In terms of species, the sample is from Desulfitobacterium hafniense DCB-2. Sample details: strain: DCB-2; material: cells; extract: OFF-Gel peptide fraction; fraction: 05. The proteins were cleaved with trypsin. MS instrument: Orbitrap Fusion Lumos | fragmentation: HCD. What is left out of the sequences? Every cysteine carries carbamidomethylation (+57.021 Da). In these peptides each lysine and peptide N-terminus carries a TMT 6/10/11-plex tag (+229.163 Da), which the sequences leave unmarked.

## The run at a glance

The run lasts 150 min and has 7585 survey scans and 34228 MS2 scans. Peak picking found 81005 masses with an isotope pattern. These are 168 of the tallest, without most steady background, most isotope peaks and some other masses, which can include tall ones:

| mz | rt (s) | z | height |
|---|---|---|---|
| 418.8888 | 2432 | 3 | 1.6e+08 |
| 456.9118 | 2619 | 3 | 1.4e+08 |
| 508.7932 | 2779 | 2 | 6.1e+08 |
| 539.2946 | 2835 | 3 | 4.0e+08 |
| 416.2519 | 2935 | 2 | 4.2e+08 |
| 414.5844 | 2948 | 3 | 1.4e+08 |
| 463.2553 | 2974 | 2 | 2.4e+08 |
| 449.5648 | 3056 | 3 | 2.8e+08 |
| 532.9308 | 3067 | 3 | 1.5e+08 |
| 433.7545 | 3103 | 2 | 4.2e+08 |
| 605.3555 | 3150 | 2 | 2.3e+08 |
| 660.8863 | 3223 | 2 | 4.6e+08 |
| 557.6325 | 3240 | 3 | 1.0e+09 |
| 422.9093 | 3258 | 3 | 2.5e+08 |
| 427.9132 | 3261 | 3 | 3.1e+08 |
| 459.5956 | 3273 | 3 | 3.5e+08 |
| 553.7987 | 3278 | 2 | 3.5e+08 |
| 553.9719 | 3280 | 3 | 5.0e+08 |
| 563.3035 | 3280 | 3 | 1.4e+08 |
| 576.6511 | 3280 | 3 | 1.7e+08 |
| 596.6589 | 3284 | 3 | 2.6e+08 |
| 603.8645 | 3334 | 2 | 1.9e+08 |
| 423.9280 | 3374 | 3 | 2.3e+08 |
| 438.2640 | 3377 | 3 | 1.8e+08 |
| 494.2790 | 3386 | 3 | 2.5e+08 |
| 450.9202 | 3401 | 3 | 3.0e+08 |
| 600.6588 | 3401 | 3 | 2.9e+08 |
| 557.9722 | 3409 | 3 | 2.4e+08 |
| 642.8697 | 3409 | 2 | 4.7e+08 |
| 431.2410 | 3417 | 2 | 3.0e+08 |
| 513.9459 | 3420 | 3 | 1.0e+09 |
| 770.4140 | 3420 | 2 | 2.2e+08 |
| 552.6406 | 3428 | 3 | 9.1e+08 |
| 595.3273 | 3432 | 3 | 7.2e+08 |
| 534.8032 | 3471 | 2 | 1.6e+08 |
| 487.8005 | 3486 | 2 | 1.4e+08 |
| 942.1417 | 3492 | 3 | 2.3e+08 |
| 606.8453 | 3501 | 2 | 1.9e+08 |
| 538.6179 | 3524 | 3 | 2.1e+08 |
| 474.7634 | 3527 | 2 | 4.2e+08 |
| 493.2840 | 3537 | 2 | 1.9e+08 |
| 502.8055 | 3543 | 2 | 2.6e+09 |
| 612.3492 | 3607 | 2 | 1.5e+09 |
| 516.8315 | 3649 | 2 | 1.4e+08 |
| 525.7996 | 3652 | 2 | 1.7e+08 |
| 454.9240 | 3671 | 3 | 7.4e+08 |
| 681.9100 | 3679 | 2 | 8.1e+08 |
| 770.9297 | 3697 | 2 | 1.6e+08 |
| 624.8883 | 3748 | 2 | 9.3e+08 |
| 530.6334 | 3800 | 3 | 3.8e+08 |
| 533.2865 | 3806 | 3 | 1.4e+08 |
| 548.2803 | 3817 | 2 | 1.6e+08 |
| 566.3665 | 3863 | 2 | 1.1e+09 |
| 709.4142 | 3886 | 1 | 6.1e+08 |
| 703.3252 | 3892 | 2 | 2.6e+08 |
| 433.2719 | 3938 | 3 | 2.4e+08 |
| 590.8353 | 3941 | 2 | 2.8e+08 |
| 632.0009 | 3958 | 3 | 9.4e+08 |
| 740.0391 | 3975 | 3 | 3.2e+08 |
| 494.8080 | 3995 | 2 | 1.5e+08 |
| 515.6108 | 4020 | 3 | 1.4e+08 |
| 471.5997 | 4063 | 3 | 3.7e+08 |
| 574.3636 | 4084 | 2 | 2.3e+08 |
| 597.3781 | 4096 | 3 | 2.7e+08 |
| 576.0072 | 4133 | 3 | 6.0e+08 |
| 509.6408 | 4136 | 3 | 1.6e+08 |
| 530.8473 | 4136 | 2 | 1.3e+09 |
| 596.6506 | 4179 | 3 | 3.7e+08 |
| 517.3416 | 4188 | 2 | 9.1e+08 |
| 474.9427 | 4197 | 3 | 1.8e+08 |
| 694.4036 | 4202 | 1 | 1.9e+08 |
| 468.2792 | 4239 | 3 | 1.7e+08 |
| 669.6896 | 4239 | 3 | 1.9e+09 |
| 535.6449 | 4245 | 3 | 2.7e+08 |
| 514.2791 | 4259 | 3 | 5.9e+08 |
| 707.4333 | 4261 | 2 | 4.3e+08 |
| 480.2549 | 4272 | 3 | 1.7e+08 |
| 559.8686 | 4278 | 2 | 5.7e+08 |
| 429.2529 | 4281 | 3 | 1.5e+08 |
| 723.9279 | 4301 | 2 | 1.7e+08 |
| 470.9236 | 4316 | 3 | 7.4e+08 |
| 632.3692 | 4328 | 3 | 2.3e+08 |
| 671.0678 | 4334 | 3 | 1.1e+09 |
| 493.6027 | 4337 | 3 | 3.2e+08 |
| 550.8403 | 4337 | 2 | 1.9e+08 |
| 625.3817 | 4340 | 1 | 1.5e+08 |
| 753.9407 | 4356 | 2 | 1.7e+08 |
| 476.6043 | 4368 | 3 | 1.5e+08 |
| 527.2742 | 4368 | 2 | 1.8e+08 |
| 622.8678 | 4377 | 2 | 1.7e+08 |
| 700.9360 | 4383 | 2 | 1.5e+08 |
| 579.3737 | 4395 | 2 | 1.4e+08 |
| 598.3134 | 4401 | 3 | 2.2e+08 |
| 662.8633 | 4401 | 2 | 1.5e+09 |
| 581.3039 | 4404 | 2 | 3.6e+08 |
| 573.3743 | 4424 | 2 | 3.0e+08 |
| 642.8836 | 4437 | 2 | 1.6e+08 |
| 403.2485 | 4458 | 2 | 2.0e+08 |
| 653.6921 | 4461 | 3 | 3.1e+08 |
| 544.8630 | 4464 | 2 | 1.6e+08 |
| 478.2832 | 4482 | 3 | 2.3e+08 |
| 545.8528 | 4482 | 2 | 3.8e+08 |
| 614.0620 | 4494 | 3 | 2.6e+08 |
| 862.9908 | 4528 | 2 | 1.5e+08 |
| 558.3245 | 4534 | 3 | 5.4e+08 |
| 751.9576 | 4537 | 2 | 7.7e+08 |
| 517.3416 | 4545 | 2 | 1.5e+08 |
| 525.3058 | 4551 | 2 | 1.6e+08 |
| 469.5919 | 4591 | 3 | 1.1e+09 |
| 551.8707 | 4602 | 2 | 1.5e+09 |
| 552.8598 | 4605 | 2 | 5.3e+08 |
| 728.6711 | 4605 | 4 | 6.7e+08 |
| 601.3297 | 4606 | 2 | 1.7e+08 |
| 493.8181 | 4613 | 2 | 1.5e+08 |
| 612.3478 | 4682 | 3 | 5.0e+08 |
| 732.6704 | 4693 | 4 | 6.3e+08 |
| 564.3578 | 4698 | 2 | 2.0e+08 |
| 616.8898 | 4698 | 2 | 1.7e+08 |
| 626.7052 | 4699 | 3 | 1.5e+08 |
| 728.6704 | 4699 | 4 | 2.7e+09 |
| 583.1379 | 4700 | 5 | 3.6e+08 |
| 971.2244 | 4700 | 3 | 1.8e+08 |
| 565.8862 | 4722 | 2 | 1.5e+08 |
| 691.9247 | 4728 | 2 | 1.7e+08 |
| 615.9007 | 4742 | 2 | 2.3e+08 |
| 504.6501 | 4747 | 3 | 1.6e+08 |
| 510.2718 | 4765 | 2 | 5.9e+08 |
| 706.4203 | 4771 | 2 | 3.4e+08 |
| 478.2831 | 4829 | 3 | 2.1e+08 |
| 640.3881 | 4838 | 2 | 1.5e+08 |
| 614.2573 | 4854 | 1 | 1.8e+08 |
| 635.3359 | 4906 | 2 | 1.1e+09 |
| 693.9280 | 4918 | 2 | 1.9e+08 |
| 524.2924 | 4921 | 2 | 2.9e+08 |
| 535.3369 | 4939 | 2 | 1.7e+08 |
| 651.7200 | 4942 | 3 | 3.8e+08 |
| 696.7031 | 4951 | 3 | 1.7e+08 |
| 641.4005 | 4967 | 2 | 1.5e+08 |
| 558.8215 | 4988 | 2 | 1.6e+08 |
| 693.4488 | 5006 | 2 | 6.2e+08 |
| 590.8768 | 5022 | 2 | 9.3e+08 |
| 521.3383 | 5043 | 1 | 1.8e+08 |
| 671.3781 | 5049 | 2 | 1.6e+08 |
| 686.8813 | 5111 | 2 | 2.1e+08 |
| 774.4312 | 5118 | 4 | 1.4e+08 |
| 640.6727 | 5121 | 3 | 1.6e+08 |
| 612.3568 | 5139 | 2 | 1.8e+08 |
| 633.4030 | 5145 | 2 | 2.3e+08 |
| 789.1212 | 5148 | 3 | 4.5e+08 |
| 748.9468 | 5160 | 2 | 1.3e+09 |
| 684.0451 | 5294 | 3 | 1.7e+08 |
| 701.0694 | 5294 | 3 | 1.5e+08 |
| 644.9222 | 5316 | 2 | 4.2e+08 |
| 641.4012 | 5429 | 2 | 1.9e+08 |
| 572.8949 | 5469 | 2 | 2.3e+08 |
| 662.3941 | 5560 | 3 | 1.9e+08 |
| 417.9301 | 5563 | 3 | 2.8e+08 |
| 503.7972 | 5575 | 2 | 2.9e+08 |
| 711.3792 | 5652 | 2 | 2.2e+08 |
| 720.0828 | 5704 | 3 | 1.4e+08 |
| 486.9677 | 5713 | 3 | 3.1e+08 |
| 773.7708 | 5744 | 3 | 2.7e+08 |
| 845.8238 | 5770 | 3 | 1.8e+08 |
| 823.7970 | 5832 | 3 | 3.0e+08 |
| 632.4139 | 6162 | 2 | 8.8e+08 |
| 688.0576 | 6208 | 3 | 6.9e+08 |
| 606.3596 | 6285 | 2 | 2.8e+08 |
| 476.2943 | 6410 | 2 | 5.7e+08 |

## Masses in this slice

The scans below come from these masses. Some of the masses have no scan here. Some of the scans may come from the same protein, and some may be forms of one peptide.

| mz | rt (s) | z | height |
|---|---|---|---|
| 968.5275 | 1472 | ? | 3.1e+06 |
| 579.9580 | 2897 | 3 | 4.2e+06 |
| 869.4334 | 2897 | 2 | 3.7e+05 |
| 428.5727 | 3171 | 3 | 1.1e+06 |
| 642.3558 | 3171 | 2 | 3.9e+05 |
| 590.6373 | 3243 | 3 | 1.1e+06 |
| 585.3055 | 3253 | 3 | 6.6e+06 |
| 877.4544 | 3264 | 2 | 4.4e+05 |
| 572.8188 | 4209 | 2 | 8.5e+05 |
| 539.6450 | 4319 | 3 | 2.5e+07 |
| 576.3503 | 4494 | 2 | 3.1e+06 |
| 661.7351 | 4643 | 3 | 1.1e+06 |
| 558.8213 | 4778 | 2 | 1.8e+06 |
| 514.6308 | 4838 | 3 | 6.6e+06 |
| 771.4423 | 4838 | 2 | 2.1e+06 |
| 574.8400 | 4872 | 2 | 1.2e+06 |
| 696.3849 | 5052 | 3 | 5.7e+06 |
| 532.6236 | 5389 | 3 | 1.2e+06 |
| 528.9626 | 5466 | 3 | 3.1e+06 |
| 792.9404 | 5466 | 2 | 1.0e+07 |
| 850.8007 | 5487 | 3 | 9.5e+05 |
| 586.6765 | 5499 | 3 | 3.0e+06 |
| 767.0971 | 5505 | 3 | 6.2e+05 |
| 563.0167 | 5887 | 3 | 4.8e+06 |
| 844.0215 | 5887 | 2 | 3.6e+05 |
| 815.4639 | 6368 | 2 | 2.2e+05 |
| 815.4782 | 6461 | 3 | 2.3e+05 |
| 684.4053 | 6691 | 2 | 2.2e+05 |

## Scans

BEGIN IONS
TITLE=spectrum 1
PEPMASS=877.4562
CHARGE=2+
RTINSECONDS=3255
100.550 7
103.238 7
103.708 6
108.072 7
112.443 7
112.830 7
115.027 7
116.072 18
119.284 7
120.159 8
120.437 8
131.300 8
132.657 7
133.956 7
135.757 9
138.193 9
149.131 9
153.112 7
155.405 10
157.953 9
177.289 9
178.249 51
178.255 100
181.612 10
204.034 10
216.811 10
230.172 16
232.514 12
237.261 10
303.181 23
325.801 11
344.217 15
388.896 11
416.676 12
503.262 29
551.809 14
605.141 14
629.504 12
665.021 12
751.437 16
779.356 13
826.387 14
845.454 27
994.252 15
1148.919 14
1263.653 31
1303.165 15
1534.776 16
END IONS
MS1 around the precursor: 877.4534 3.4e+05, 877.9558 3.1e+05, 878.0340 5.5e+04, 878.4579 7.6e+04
Possible sequences:
  GGM[Oxidation]PQVLHADAEQR | highly likely
Protein: GTP-binding protein (Dhaf_4096, B8FTL3)
Assignments:
230.172: whole tag
303.181: y2
344.217: b2
503.262: y4
751.437: b6-CH4SO
826.387: y7
845.454: prec-CH4SO++
1263.653: y11

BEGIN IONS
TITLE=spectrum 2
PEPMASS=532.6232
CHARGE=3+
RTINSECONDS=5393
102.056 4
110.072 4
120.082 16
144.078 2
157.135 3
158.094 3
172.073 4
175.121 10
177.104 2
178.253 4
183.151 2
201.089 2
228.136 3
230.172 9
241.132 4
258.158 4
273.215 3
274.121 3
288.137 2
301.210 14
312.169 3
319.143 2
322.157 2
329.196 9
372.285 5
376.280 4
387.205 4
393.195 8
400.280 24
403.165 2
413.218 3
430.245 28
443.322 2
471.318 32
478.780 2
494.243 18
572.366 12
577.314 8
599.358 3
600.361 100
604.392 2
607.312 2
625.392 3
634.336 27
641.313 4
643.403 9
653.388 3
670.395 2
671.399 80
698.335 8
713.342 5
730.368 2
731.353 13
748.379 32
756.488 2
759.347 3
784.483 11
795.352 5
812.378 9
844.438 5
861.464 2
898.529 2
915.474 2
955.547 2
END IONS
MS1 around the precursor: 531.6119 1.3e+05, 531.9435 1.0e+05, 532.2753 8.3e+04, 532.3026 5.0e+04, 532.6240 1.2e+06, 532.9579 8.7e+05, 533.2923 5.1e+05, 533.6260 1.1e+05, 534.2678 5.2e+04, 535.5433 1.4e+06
Possible sequences:
  AVAEALNGFTAM[Oxidation]R | almost certain
Protein: YicC family protein (Dhaf_3896, B8FSC4)
Assignments:
102.056: imm(E)
120.082: imm(F)
144.078: internal-NG-CO
158.094: y1-NH3
172.073: internal-NG
175.121: y1
201.089: internal-AE
228.136: internal-LN
230.172: whole tag
258.158: y2-CH4SO
273.215: a1
301.210: b1
319.143: internal-NGF
322.157: y2
329.196: y3-CH4SO
372.285: a2
393.195: y3
400.280: b2
430.245: y4-CH4SO
443.322: a3
471.318: b3
494.243: y4
572.366: a4
577.314: y5-CH4SO
600.361: b4
634.336: y6-CH4SO
641.313: y5
643.403: a5
653.388: b5-H2O
671.399: b5
698.335: y6
748.379: y7-CH4SO
756.488: a6
784.483: b6
795.352: y7-NH3
812.378: y7
861.464: y8-CH4SO
898.529: b7
955.547: b8

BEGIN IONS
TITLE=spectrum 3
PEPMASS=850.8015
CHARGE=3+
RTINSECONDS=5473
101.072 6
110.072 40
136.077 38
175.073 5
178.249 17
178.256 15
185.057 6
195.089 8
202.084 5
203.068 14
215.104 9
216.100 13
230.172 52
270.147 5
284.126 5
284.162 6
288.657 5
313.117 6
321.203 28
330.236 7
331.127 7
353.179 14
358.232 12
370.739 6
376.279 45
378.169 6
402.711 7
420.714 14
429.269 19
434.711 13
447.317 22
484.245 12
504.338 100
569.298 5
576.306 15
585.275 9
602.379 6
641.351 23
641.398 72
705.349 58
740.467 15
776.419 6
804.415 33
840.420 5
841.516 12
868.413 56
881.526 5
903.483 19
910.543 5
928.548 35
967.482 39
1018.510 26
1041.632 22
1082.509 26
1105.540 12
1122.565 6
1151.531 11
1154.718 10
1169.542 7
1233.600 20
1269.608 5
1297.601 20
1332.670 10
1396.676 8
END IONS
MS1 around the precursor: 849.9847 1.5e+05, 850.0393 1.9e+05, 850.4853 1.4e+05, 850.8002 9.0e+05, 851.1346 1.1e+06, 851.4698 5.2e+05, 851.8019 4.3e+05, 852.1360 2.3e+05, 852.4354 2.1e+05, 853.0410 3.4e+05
Possible sequences:
  QAM[Oxidation]EYVDSQVILSTVHGAK | almost certain
Protein: DNA 3'-5' helicase (Dhaf_0641, B8FV60)
Assignments:
101.072: imm(Q)
110.072: imm(H)
136.077: imm(Y)
175.073: internal-DS-CO
185.057: internal-DS-H2O
195.089: internal-HG
203.068: internal-DS
215.104: internal-VD
216.100: internal-SQ
230.172: whole tag
313.117: internal-DSQ-H2O
321.203: y4++
330.236: a1
331.127: internal-DSQ
358.232: b1
370.739: y5++
376.279: y1
378.169: internal-YVD
429.269: b2
447.317: y2
504.338: y3
576.306: b3
641.351: b4-CH4SO
641.398: y4
705.349: b4
740.467: y5
804.415: b5-CH4SO
840.420: a5
841.516: y6
868.413: b5
903.483: b6-CH4SO
910.543: y7-H2O
928.548: y7
967.482: b6
1018.510: b7-CH4SO
1041.632: y8
1082.509: b7
1105.540: b8-CH4SO
1151.531: b8-H2O
1154.718: y9
1169.542: b8
1233.600: b9-CH4SO
1269.608: a9
1297.601: b9
1332.670: b10-CH4SO
1396.676: b10

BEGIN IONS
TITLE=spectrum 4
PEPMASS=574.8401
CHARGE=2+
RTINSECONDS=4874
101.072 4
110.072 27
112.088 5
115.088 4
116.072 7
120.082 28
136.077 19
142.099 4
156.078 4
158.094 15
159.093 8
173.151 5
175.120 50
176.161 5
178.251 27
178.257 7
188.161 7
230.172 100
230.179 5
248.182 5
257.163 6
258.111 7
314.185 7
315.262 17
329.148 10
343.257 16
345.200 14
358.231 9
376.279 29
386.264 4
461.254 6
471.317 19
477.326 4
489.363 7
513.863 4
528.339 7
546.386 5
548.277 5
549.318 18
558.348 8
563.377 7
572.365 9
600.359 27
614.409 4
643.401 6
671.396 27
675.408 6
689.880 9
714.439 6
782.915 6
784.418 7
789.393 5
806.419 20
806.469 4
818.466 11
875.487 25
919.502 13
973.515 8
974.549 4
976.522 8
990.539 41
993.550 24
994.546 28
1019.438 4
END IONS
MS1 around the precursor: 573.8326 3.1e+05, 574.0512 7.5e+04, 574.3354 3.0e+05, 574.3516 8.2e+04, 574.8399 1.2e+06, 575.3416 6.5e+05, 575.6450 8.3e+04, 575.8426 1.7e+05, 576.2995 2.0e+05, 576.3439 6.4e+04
Possible sequences:
  IQEAFGVR | almost certain
Protein: Type I-B CRISPR-associated protein Cas8b/Csh1 (Dhaf_3939, B8FSG5)
Assignments:
101.072: imm(Q)
112.088: imm(R-NH3)
120.082: imm(F)
158.094: y1-NH3
175.120: y1
230.172: whole tag
257.163: y2-NH3
314.185: y3-NH3
315.262: a1
329.148: internal-QEA
343.257: b1
461.254: y4-NH3
471.317: b2
549.318: y5
572.365: a3
600.359: b3
643.401: a4
671.396: b4
789.393: y7-NH3
806.419: y7
818.466: b5
875.487: b6
974.549: b7

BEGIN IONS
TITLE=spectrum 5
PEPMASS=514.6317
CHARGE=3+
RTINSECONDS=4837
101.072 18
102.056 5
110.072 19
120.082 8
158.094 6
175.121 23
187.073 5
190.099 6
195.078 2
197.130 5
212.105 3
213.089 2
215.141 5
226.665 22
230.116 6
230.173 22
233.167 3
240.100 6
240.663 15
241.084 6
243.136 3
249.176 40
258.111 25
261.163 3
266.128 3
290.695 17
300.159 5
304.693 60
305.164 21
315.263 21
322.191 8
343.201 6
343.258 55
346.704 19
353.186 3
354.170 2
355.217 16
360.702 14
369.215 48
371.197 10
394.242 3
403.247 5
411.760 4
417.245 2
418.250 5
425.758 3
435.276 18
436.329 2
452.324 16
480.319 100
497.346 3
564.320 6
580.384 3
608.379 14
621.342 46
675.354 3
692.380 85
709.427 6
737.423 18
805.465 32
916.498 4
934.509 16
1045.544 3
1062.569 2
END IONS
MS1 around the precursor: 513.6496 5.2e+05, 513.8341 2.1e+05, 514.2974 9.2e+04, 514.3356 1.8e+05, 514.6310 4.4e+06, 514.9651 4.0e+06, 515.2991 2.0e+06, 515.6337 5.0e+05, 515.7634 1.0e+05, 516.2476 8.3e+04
Possible sequences:
  IHQEIAGEIFR | almost certain
Protein: Putative restriction endonuclease domain-containing protein (Dhaf_4198, B8FTW3)
Assignments:
101.072: imm(Q)
102.056: imm(E)
110.072: imm(H)
120.082: imm(F)
158.094: y1-NH3
175.121: y1
187.073: internal-GE
215.141: internal-EI-CO
230.116: internal-QE-CO
230.173: whole tag
233.167: internal-IF-CO
240.100: internal-QE-H2O
240.663: b2++
243.136: internal-EI
258.111: internal-QE
261.163: internal-IF
266.128: internal-HQ
300.159: internal-GEI
304.693: b3++
305.164: y2-NH3
315.263: a1
322.191: y2
343.258: b1
353.186: internal-QEI-H2O
360.702: b4-NH3++
369.215: b4++
371.197: internal-QEI
417.245: b5-NH3++
418.250: y3-NH3
425.758: b5++
435.276: y3
452.324: a2
480.319: b2
564.320: y4
580.384: a3
608.379: b3
621.342: y5
675.354: y6-NH3
692.380: y6
709.427: a4
737.423: b4
805.465: y7
916.498: y8-H2O
934.509: y8
1045.544: y9-NH3
1062.569: y9

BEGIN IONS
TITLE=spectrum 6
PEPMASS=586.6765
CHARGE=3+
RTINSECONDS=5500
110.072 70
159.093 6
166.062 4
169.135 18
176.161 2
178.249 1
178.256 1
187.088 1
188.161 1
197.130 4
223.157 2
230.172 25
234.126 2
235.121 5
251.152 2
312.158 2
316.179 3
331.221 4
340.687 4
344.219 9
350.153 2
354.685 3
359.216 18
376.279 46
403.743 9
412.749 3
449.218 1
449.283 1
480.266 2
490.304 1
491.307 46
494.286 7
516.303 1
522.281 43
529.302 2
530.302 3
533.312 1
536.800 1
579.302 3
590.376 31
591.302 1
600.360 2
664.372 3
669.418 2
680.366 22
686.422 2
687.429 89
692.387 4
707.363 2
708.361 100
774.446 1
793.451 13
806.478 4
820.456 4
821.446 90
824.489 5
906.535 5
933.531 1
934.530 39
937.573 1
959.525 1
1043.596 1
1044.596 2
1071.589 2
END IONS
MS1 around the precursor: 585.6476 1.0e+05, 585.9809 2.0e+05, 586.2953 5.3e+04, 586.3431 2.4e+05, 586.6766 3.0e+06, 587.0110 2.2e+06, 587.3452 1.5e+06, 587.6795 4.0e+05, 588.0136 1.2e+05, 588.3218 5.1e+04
Possible sequences:
  EYWIIHPVDK | almost certain
Protein: Putative restriction endonuclease domain-containing protein (Dhaf_4198, B8FTW3)
Assignments:
110.072: imm(H)
159.093: imm(W)
169.135: internal-PV-CO
197.130: internal-PV
223.157: internal-IH-CO
230.172: whole tag
235.121: internal-HP
251.152: internal-IH
312.158: internal-PVD
331.221: a1
344.219: y4++
350.153: internal-YW
359.216: b1
376.279: y1
403.743: y5-H2O++
412.749: y5++
449.218: internal-HPVD
491.307: y2
494.286: a2
522.281: b2
590.376: y3
669.418: y4-H2O
680.366: a3
687.429: y4
708.361: b3
793.451: a4
806.478: y5-H2O
821.446: b4
824.489: y5
906.535: a5
934.530: b5
937.573: y6
1043.596: a6
1071.589: b6

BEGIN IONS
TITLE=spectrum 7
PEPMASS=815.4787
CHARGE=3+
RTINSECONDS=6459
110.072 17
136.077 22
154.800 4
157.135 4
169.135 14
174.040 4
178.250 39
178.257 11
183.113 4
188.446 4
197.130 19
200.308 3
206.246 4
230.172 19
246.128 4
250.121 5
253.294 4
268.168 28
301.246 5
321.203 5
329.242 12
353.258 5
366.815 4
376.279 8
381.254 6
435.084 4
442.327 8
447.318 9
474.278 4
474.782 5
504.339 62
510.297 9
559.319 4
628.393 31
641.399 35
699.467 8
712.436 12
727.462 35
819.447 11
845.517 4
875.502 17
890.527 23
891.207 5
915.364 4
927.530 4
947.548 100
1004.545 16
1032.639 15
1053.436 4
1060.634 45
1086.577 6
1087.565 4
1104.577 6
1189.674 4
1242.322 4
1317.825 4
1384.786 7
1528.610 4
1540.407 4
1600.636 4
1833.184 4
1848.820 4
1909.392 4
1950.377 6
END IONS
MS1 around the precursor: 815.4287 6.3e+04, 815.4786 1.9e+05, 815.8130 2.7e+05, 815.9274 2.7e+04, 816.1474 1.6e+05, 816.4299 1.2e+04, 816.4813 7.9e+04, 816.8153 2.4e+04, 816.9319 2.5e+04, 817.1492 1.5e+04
Possible sequences:
  VIGEVYGIPVAIEYAHGAK | almost certain
Protein: ABC transporter related (Dhaf_0345, B8G1N9)
Assignments:
110.072: imm(H)
136.077: imm(Y)
169.135: internal-PV-CO
197.130: internal-PV
230.172: whole tag
268.168: internal-GIP
301.246: a1
321.203: y4++
329.242: b1
376.279: y1
381.254: internal-IPVA
442.327: b2
447.318: y2
504.339: y3
510.297: internal-PVAIE
559.319: y8++
628.393: b4
641.399: y4
699.467: a5
712.436: y5
727.462: b5
875.502: y6
890.527: b6
947.548: b7
1004.545: y7
1032.639: a8
1060.634: b8
1384.786: y11

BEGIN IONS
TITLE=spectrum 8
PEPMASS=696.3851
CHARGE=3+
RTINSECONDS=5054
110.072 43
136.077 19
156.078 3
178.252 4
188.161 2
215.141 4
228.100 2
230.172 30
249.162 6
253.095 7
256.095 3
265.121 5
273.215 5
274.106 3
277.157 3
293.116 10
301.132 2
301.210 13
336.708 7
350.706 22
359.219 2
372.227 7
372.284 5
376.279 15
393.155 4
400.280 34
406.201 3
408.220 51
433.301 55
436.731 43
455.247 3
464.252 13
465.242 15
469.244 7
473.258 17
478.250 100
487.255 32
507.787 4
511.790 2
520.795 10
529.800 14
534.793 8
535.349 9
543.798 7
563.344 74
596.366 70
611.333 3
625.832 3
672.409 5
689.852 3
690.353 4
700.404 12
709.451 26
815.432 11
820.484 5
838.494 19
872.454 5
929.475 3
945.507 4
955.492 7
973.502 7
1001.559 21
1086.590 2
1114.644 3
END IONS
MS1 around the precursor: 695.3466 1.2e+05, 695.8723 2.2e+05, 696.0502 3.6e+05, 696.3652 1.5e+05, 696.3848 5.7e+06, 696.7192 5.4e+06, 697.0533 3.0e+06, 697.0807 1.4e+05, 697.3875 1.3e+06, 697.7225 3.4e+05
Possible sequences:
  AVYHDGTIYEIYGK | almost certain
Protein: Urocanate reductase (Dhaf_1658, B8FPP0)
Assignments:
110.072: imm(H)
136.077: imm(Y)
215.141: internal-TI
230.172: whole tag
249.162: internal-IY-CO
253.095: internal-HD
256.095: internal-DGT-H2O
265.121: internal-YE-CO
273.215: a1
274.106: internal-DGT
277.157: internal-IY
293.116: internal-YE
301.132: internal-YH
301.210: b1
350.706: b4++
372.284: a2
376.279: y1
400.280: b2
406.201: internal-IYE
408.220: b5++
433.301: y2
436.731: b6++
478.250: b7-H2O++
487.255: b7++
534.793: b8-H2O++
535.349: a3
543.798: b8++
563.344: b3
596.366: y3
672.409: a4
689.852: b10++
690.353: b10++ iso1
700.404: b4
709.451: y4
815.432: b5
820.484: y5-H2O
838.494: y5
872.454: b6
945.507: a7
955.492: b7-H2O
973.502: b7
1001.559: y6
1086.590: b8
1114.644: y7

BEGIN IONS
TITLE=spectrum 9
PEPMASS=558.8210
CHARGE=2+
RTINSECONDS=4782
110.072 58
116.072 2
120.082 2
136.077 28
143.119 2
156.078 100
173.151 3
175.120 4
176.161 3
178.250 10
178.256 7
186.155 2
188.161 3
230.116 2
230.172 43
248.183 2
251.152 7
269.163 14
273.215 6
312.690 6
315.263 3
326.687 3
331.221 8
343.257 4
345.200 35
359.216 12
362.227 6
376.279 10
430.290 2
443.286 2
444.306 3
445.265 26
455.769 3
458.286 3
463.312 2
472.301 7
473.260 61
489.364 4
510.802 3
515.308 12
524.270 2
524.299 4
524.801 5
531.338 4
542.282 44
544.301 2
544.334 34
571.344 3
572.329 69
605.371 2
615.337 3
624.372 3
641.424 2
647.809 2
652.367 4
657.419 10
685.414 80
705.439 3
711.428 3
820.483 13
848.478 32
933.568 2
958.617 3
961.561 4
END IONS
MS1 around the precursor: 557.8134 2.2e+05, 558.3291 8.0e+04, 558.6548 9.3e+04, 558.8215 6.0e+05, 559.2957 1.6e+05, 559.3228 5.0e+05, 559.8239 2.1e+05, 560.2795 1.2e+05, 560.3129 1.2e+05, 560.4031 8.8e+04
Possible sequences:
  ENVLYLH | highly likely
Protein: CTP synthase (pyrG, Q24MK9)
Assignments:
110.072: imm(H)
136.077: imm(Y)
156.078: y1
230.172: whole tag
251.152: y2-H2O
269.163: y2
331.221: a1
359.216: b1
445.265: a2
473.260: b2
544.334: a3
572.329: b3
657.419: a4
685.414: b4
820.483: a5
848.478: b5
933.568: a6
961.561: b6

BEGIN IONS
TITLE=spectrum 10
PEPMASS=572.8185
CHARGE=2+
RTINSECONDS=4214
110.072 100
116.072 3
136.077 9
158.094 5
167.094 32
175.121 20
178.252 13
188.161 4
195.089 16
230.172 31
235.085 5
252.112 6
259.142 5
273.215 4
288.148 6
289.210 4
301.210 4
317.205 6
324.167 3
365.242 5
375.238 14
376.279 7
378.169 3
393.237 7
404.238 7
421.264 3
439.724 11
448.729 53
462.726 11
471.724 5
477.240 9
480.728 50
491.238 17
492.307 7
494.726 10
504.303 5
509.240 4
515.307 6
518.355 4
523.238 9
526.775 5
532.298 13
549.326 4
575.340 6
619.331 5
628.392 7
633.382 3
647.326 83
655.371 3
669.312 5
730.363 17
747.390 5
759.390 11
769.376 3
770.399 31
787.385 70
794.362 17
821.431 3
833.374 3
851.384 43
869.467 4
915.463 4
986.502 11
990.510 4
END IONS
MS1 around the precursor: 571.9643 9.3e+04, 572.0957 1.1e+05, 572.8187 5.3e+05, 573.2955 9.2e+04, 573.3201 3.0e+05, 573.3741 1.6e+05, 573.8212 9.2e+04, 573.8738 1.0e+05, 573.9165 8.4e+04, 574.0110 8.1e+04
Possible sequences:
  YVYDVTR | highly likely
Protein: Uncharacterized protein (Dhaf_2190, B8FSL3)
Assignments:
136.077: imm(Y)
158.094: y1-NH3
175.121: y1
230.172: whole tag
259.142: y2-NH3
365.242: a1
375.238: y3
393.237: b1
492.307: b2
655.371: b3
770.399: b4
869.467: b5

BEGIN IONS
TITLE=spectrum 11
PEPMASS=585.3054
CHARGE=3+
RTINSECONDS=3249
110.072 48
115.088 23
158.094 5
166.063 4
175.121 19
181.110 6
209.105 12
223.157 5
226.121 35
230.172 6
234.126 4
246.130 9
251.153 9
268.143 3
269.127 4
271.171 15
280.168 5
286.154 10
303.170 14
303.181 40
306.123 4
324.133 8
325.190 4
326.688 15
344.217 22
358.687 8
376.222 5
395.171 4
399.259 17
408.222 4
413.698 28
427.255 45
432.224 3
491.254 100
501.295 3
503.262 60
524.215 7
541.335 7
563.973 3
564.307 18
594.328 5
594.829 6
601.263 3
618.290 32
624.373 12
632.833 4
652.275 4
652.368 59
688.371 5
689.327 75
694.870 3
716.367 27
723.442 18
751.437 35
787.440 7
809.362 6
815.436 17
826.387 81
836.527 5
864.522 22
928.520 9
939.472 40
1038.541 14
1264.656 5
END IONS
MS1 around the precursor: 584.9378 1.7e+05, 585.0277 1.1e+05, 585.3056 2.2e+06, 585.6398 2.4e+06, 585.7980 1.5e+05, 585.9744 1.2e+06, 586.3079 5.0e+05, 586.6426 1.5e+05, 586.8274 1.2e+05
Same neutral mass as scan 1, in a different charge state and at about the same time. Recurring here: that scan's b2, y2, y4 and y7.
Possible sequences:
  GGM[Oxidation]PQVLHADAEQR | almost certain
Protein: GTP-binding protein (Dhaf_4096, B8FTL3)
Assignments:
110.072: imm(H)
158.094: y1-NH3
175.121: y1
181.110: internal-HA-CO
209.105: internal-HA
223.157: internal-LH-CO
226.121: internal-PQ
230.172: whole tag
251.153: internal-LH
286.154: y2-NH3
303.181: y2
324.133: internal-HAD
325.190: internal-PQV
344.217: b2
395.171: internal-HADA
413.698: y7++
427.255: b3-CH4SO
432.224: y3
491.254: b3
503.262: y4
563.973: prec-CH4SO+++
601.263: y5-NH3
618.290: y5
652.368: b5-CH4SO
688.371: a5
689.327: y6
716.367: b5
751.437: b6-CH4SO
787.440: a6
809.362: y7-NH3
815.436: b6
826.387: y7
864.522: b7-CH4SO
928.520: b7
939.472: y8
1038.541: y9

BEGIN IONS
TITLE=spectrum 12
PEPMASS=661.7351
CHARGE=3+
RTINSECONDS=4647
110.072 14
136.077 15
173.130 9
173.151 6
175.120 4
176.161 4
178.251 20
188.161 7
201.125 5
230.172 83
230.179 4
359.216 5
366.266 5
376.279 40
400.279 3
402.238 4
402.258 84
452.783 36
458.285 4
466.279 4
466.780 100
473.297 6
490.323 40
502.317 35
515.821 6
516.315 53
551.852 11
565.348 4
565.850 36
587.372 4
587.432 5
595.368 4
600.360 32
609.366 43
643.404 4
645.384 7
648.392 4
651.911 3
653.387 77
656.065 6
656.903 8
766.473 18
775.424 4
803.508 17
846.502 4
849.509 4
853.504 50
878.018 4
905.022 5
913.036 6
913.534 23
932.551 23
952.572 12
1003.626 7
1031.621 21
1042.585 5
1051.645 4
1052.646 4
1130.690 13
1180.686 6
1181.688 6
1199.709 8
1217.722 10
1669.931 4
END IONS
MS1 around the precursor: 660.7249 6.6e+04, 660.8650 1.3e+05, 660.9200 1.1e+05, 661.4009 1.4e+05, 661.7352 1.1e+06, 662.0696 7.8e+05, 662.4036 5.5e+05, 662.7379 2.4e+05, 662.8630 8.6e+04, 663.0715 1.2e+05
Possible sequences:
  KTDEVVSIYNK | almost certain
Protein: Type I-B CRISPR-associated protein Cas8b/Csh1 (Dhaf_3939, B8FSG5)
Assignments:
136.077: imm(Y)
173.130: internal-SI-CO
201.125: internal-SI
230.172: whole tag
376.279: y1
402.258: b3++
466.780: b4++
473.297: y2-NH3
490.323: y2
516.315: b5++
565.850: b6++
587.432: b1
600.360: b7-H2O++
609.366: b7++
653.387: y3
656.065: prec-NH3+++
656.903: b8-H2O++
766.473: y4
803.508: b3
853.504: y5
932.551: b4
952.572: y6
1003.626: a5
1031.621: b5
1051.645: y7
1052.646: y7 iso1
1130.690: b6
1180.686: y8
1181.688: y8 iso1
1199.709: b7-H2O
1217.722: b7

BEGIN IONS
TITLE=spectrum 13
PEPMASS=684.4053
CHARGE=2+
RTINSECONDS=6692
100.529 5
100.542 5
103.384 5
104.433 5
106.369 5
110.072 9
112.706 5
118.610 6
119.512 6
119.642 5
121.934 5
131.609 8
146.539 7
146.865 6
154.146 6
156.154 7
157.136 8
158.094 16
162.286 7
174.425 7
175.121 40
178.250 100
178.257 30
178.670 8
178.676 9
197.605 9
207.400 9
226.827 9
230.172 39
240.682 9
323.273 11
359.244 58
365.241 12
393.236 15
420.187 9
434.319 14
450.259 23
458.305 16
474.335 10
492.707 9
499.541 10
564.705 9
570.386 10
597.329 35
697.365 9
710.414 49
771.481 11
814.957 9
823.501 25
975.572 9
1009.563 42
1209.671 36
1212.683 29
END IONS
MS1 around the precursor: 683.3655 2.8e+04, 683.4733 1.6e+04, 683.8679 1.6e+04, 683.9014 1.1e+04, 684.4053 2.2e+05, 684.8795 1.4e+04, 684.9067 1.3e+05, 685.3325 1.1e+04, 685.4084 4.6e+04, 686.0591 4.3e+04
Possible sequences:
  YGFLIADALR | almost certain
Protein: DNA 3'-5' helicase (Dhaf_0641, B8FV60)
Assignments:
158.094: y1-NH3
175.121: y1
230.172: whole tag
359.244: y3
365.241: a1
393.236: b1
450.259: b2
597.329: b3
710.414: b4
771.481: y7
823.501: b5
975.572: y9
1009.563: b7

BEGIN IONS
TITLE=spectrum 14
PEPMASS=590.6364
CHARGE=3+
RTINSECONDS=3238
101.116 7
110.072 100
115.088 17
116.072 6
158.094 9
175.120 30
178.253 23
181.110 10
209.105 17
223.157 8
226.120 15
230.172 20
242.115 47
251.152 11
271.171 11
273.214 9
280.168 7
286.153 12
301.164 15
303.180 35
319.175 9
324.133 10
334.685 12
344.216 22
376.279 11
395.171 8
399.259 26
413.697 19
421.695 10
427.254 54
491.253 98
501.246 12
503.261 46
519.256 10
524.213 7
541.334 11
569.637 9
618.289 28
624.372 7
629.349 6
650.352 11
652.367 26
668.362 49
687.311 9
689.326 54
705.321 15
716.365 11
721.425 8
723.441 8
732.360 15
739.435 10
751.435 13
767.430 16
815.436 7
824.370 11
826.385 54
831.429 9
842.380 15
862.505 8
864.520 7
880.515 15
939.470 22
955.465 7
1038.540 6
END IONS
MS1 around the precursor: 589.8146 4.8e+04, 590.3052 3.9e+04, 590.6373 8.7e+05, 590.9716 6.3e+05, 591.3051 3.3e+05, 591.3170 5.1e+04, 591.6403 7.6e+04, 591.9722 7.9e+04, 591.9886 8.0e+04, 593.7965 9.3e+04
Relative to scan 1, the neutral mass is about 15.99 Da heavier. Recurring here: scan 1's b2, y2, y4 and y7.
Possible sequences:
  GGM[Oxidation]P[Oxidation]QVLHADAEQR | more likely than not
Protein: GTP-binding protein (Dhaf_4096, B8FTL3), if the peptide is right
Assignments:
110.072: imm(H)
158.094: y1-NH3
175.120: y1
181.110: internal-HA-CO
209.105: internal-HA
223.157: internal-LH-CO
230.172: whole tag
242.115: internal-P[Oxidation]Q
251.152: internal-LH
286.153: y2-NH3
303.180: y2
324.133: internal-HAD
344.216: b2
395.171: internal-HADA
413.697: y7++
427.254: b3-CH4SO
491.253: b3
503.261: y4
618.289: y5
668.362: b5-CH4SO
689.326: y6
732.360: b5
767.430: b6-CH4SO
826.385: y7
831.429: b6
880.515: b7-CH4SO
939.470: y8
1038.540: y9

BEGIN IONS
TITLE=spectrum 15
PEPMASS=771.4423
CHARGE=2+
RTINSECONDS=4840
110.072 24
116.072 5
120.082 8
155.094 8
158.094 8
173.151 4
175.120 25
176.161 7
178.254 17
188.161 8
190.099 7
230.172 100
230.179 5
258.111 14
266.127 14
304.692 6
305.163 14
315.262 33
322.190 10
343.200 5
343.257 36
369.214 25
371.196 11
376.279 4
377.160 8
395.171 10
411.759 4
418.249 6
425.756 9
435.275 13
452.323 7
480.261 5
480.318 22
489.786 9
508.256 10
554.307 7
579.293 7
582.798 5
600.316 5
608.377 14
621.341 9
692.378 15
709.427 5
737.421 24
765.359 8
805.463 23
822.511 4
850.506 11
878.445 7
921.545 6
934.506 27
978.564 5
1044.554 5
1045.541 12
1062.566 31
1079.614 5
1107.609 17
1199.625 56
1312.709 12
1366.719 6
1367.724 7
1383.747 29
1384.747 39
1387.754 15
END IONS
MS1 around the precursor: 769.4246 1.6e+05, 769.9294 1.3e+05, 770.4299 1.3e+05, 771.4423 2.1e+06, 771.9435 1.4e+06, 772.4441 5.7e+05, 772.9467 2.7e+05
The same neutral mass as scan 5, in a different charge state and at about the same time. Shared peaks include scan 5's y1, y2, y3, y5, y6, y7, y8 and y9.
Possible sequences:
  IHQEIAGEIFR | almost certain
Protein: Putative restriction endonuclease domain-containing protein (Dhaf_4198, B8FTW3)
Assignments:
110.072: imm(H)
120.082: imm(F)
158.094: y1-NH3
175.120: y1
230.172: whole tag
258.111: internal-QE
266.127: internal-HQ
305.163: y2-NH3
315.262: a1
322.190: y2
343.257: b1
371.196: internal-QEI
377.160: internal-HQE-H2O
395.171: internal-HQE
418.249: y3-NH3
425.756: b5++
435.275: y3
452.323: a2
480.318: b2
489.786: b7++
508.256: internal-HQEI
554.307: b8++
600.316: y10++
608.377: b3
621.341: y5
692.378: y6
709.427: a4
737.421: b4
805.463: y7
822.511: a5
850.506: b5
921.545: b6
934.506: y8
978.564: b7
1044.554: y9-H2O
1045.541: y9-NH3
1062.566: y9
1079.614: a8
1107.609: b8
1199.625: y10

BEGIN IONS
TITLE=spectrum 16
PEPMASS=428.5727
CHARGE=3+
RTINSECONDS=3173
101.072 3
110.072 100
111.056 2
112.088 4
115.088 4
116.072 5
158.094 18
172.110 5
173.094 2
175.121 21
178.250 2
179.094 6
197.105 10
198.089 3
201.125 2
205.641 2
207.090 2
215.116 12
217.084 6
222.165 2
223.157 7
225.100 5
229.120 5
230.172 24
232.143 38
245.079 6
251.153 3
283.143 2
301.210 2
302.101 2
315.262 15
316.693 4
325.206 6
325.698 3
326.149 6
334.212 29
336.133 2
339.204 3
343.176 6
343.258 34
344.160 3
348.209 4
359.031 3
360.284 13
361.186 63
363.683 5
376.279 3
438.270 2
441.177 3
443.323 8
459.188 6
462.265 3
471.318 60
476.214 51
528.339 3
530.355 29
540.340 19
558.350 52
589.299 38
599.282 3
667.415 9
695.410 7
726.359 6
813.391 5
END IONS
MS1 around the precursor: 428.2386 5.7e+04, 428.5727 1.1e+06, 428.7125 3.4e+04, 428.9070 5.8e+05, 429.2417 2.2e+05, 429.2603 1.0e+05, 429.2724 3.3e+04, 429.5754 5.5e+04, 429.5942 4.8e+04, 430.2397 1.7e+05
Possible sequences:
  LQSHIDQ[Deamidated]GR | almost certain
Protein: YicC family protein (Dhaf_3896, B8FSC4)
Assignments:
101.072: imm(Q)
110.072: imm(H)
112.088: imm(R-NH3)
158.094: y1-NH3
175.121: y1
197.105: internal-SH-CO
201.125: internal-ID-CO
207.090: internal-SH-H2O
215.116: y2-NH3
217.084: internal-DQ[Deamidated]-CO
223.157: internal-HI-CO
225.100: internal-SH
229.120: internal-ID
230.172: whole tag
232.143: y2
245.079: internal-DQ[Deamidated]
251.153: internal-HI
302.101: internal-DQ[Deamidated]G
315.262: a1
339.204: b4-H2O++
343.176: y3-H2O
343.258: b1
344.160: y3-NH3
348.209: b4++
361.186: y3
363.683: y6++
443.323: a2
459.188: y4-NH3
462.265: b6++
471.318: b2
476.214: y4
530.355: a3
540.340: b3-H2O
558.350: b3
589.299: y5
667.415: a4
695.410: b4
726.359: y6
813.391: y7

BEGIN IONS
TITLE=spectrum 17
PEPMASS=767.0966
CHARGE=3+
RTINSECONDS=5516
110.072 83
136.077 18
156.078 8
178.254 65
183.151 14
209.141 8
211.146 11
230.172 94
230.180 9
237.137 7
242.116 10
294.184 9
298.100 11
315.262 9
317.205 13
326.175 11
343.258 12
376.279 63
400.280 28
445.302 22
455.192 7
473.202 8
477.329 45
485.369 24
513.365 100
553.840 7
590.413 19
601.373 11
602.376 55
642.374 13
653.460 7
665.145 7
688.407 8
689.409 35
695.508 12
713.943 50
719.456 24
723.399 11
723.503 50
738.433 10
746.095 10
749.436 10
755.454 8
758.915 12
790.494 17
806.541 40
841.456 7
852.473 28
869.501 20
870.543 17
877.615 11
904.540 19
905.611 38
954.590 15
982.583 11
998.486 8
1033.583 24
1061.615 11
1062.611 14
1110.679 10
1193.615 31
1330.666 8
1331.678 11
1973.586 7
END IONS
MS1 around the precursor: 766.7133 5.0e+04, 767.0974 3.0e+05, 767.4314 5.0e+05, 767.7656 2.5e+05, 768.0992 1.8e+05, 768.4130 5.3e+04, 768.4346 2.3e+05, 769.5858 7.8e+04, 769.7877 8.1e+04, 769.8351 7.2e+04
Possible sequences:
  LGLPLM[Oxidation]VHCENAEITK | almost certain
Protein: Allantoinase (allB, B8G120)
Assignments:
110.072: imm(H)
183.151: internal-LP-CO
209.141: internal-VH-CO
211.146: internal-LP
230.172: whole tag
237.137: internal-VH
298.100: internal-HC
315.262: a1
343.258: b1
376.279: y1
400.280: b2
477.329: y2
485.369: a3
513.365: b3
553.840: b8++
590.413: y3
695.508: a5
719.456: y4
723.503: b5
790.494: y5
806.541: b6-CH4SO
870.543: b6
904.540: y6
905.611: b7-CH4SO
1033.583: y7
1193.615: y8
1330.666: y9
1331.678: y9 iso1

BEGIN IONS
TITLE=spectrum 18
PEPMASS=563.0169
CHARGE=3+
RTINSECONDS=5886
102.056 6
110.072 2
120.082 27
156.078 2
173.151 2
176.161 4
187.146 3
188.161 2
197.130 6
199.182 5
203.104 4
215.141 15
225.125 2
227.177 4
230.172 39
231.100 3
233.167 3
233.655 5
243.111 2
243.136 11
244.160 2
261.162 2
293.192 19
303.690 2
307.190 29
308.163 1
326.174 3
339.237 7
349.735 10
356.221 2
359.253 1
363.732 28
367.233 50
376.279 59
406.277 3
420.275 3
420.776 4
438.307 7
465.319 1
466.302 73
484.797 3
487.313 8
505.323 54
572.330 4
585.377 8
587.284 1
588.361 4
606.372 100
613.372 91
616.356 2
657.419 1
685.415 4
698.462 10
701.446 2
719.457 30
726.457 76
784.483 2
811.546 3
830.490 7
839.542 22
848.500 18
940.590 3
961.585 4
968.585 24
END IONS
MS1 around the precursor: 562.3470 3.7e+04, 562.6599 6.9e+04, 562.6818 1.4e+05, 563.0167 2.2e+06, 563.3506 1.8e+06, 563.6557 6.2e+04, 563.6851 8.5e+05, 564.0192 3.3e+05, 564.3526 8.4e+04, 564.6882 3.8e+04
Possible sequences:
  HVFLLEITEK | almost certain
Protein: Type I-B CRISPR-associated protein Cas8b/Csh1 (Dhaf_3939, B8FSG5)
Assignments:
102.056: imm(E)
110.072: imm(H)
120.082: imm(F)
187.146: internal-IT-CO
197.130: internal-IT-H2O
199.182: internal-LL-CO
203.104: internal-TE-CO
215.141: internal-IT
225.125: internal-LE-H2O
227.177: internal-LL
230.172: whole tag
231.100: internal-TE
233.167: internal-FL-CO
233.655: b2++
243.136: internal-LE
244.160: y2-H2O++
261.162: internal-FL
303.690: y3++
307.190: b3++
339.237: a1
356.221: internal-LLE
359.253: y1-NH3
363.732: b4++
367.233: b1
376.279: y1
420.275: b5++
438.307: a2
466.302: b2
484.797: b6++
487.313: y2-H2O
505.323: y2
585.377: a3
588.361: y3-H2O
606.372: y3
613.372: b3
698.462: a4
701.446: y4-H2O
719.457: y4
726.457: b4
811.546: a5
830.490: y5-H2O
839.542: b5
848.500: y5
940.590: a6
961.585: y6
968.585: b6

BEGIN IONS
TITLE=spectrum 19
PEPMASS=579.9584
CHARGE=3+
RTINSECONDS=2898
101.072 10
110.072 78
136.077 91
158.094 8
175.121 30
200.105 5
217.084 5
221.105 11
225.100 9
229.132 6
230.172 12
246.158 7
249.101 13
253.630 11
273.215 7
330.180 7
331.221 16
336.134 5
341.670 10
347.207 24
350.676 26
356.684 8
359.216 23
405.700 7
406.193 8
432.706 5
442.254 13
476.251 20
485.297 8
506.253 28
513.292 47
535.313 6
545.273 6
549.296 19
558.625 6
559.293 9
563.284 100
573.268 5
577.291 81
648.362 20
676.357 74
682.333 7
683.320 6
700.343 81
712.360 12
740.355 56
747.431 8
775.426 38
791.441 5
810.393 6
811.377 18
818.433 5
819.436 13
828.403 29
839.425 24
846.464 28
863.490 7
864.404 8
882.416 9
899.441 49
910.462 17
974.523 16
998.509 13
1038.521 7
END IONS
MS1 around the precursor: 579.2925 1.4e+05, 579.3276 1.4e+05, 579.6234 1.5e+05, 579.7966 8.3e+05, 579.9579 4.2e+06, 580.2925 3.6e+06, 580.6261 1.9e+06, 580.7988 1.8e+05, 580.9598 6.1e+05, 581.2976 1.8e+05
Possible sequences:
  EM[Oxidation]AYVAQHSETAR | almost certain
Protein: ABC transporter related (Dhaf_0345, B8G1N9)
Assignments:
101.072: imm(Q)
110.072: imm(H)
136.077: imm(Y)
158.094: y1-NH3
175.121: y1
200.105: internal-AQ
217.084: internal-SE
225.100: internal-HS
229.132: y2-NH3
230.172: whole tag
246.158: y2
330.180: y3-NH3
331.221: a1
341.670: y6-H2O++
347.207: y3
350.676: y6++
359.216: b1
405.700: y7-H2O++
406.193: y7-NH3++
442.254: b2-CH4SO
476.251: y4
506.253: b2
513.292: b3-CH4SO
545.273: y5-H2O
549.296: a3
558.625: prec-CH4SO+++
563.284: y5
577.291: b3
676.357: b4-CH4SO
682.333: y6-H2O
683.320: y6-NH3
700.343: y6
712.360: a4
740.355: b4
775.426: b5-CH4SO
810.393: y7-H2O
811.377: y7-NH3
828.403: y7
839.425: b5
846.464: b6-CH4SO
882.416: y8-NH3
899.441: y8
910.462: b6
974.523: b7-CH4SO
998.509: y9
1038.521: b7

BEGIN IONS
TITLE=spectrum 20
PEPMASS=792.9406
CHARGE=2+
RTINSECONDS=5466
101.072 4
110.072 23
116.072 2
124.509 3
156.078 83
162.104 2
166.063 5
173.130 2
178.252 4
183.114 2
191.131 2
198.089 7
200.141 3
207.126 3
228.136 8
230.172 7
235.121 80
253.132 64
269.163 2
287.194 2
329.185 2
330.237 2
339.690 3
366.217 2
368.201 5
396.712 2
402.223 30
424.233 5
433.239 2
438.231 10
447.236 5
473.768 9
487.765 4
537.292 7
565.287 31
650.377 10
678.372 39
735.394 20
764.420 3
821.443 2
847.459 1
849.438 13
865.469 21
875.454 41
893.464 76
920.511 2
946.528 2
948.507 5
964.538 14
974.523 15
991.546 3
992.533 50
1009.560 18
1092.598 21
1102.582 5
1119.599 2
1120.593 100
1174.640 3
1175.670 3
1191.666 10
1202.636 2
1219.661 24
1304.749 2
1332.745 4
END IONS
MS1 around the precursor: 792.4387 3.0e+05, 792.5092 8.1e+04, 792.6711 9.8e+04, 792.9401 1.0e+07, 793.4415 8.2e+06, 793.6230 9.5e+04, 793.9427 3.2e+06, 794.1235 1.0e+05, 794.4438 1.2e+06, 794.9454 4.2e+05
Possible sequences:
  GDYLGGTVQVIPH | almost certain
Protein: CTP synthase (pyrG, Q24MK9)
Assignments:
101.072: imm(Q)
110.072: imm(H)
156.078: y1
200.141: internal-VQ-CO
228.136: internal-VQ
230.172: whole tag
235.121: y2-H2O
253.132: y2
287.194: b1
329.185: internal-TVQ
366.217: y3
402.223: b2
537.292: a3
565.287: b3
650.377: a4
678.372: b4
735.394: b5
865.469: a7
875.454: b7-H2O
893.464: b7
964.538: a8
974.523: b8-H2O
992.533: b8
1092.598: a9
1102.582: b9-H2O
1120.593: b9
1191.666: a10
1202.636: b10-NH3
1219.661: b10
1304.749: a11
1332.745: b11

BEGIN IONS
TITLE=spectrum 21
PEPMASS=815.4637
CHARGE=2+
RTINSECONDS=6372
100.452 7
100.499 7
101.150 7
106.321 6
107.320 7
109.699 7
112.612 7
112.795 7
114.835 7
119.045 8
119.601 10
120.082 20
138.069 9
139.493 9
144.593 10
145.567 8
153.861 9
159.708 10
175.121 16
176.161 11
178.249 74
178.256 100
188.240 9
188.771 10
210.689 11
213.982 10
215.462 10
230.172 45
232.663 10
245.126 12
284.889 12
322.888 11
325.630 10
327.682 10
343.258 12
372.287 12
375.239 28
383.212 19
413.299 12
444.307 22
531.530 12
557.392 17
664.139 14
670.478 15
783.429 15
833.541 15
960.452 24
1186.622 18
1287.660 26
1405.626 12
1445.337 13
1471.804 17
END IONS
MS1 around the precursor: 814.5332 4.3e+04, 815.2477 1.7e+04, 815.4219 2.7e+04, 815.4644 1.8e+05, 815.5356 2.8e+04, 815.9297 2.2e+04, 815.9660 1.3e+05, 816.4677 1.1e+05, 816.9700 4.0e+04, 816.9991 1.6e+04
Possible sequences:
  LTILYYSGDLSR | more likely than not
  LTLLYYSGDLSR | less likely
Mass alone cannot separate the I and L versions.
Protein: Type I-B CRISPR-associated protein Cas8b/Csh1 (Dhaf_3939, B8FSG5)
Assignments for the leading candidate:
175.121: y1
230.172: whole tag
245.126: y2-NH3
343.258: b1
375.239: y3
444.307: b2
557.392: b3
670.478: b4
833.541: b5
960.452: y8
1186.622: y10
1287.660: y11

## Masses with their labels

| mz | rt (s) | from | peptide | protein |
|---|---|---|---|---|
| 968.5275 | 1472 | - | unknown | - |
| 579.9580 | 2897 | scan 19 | EM[Oxidation]AYVAQHSETAR | ABC transporter related (B8G1N9) |
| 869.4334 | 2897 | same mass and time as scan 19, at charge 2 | EM[Oxidation]AYVAQHSETAR | ABC transporter related (B8G1N9) |
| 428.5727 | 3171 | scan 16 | LQSHIDQ[Deamidated]GR | YicC family protein (B8FSC4) |
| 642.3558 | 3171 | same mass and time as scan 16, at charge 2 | LQSHIDQ[Deamidated]GR | YicC family protein (B8FSC4) |
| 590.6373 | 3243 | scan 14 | GGM[Oxidation]P[Oxidation]QVLHADAEQR (uncertain) | GTP-binding protein (B8FTL3), if the peptide is right |
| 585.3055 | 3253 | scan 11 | GGM[Oxidation]PQVLHADAEQR | GTP-binding protein (B8FTL3) |
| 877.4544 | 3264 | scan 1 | GGM[Oxidation]PQVLHADAEQR | GTP-binding protein (B8FTL3) |
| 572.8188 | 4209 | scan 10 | YVYDVTR | Uncharacterized protein (B8FSL3) |
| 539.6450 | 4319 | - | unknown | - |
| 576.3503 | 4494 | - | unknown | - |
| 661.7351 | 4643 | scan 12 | KTDEVVSIYNK | Type I-B CRISPR-associated protein Cas8b/Csh1 (B8FSG5) |
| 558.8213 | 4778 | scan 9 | ENVLYLH | pyrG |
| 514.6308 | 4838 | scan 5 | IHQEIAGEIFR | Putative restriction endonuclease domain-containing protein (B8FTW3) |
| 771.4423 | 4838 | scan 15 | IHQEIAGEIFR | Putative restriction endonuclease domain-containing protein (B8FTW3) |
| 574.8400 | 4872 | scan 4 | IQEAFGVR | Type I-B CRISPR-associated protein Cas8b/Csh1 (B8FSG5) |
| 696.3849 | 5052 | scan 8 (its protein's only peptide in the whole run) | AVYHDGTIYEIYGK | Urocanate reductase (B8FPP0) (rests on one peptide) |
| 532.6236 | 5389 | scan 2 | AVAEALNGFTAM[Oxidation]R | YicC family protein (B8FSC4) |
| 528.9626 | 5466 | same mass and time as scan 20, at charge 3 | GDYLGGTVQVIPH | pyrG |
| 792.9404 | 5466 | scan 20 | GDYLGGTVQVIPH | pyrG |
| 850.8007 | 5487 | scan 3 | QAM[Oxidation]EYVDSQVILSTVHGAK | DNA 3'-5' helicase (B8FV60) |
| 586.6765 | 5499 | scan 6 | EYWIIHPVDK | Putative restriction endonuclease domain-containing protein (B8FTW3) |
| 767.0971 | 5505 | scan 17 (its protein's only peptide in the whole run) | LGLPLM[Oxidation]VHCENAEITK | allB (rests on one peptide) |
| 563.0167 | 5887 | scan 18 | HVFLLEITEK | Type I-B CRISPR-associated protein Cas8b/Csh1 (B8FSG5) |
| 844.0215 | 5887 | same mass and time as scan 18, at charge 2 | HVFLLEITEK | Type I-B CRISPR-associated protein Cas8b/Csh1 (B8FSG5) |
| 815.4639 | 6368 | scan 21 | LTILYYSGDLSR (I or L uncertain) | Type I-B CRISPR-associated protein Cas8b/Csh1 (B8FSG5) |
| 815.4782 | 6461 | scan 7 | VIGEVYGIPVAIEYAHGAK | ABC transporter related (B8G1N9) |
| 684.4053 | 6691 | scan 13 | YGFLIADALR | DNA 3'-5' helicase (B8FV60) |

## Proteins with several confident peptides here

- Scans 2 and 16: 2 peptides of YicC family protein (Dhaf_3896, B8FSC4). These scans cover residues 132-144 and 223-231 of its 289 residues.
- Scans 3 and 13: 2 peptides of DNA 3'-5' helicase (Dhaf_0641, B8FV60). These scans cover residues 121-130 and 480-498 of its 602 residues.
- Scans 4, 12, 18 and 21: 4 peptides of Type I-B CRISPR-associated protein Cas8b/Csh1 (Dhaf_3939, B8FSG5). These scans cover residues 41-50, 242-252, 389-400 and 435-442 of its 685 residues.
- Scans 5, 6 and 15: 2 peptides of Putative restriction endonuclease domain-containing protein (Dhaf_4198, B8FTW3). These scans cover residues 49-59 and 147-156 of its 207 residues.
- Scans 7 and 19: 2 peptides of ABC transporter related (Dhaf_0345, B8G1N9). These scans cover residues 76-88 and 226-244 of its 259 residues.
- Scans 9 and 20: 2 peptides of CTP synthase (pyrG, Q24MK9). These scans cover residues 105-117 and 168-174 of its 532 residues.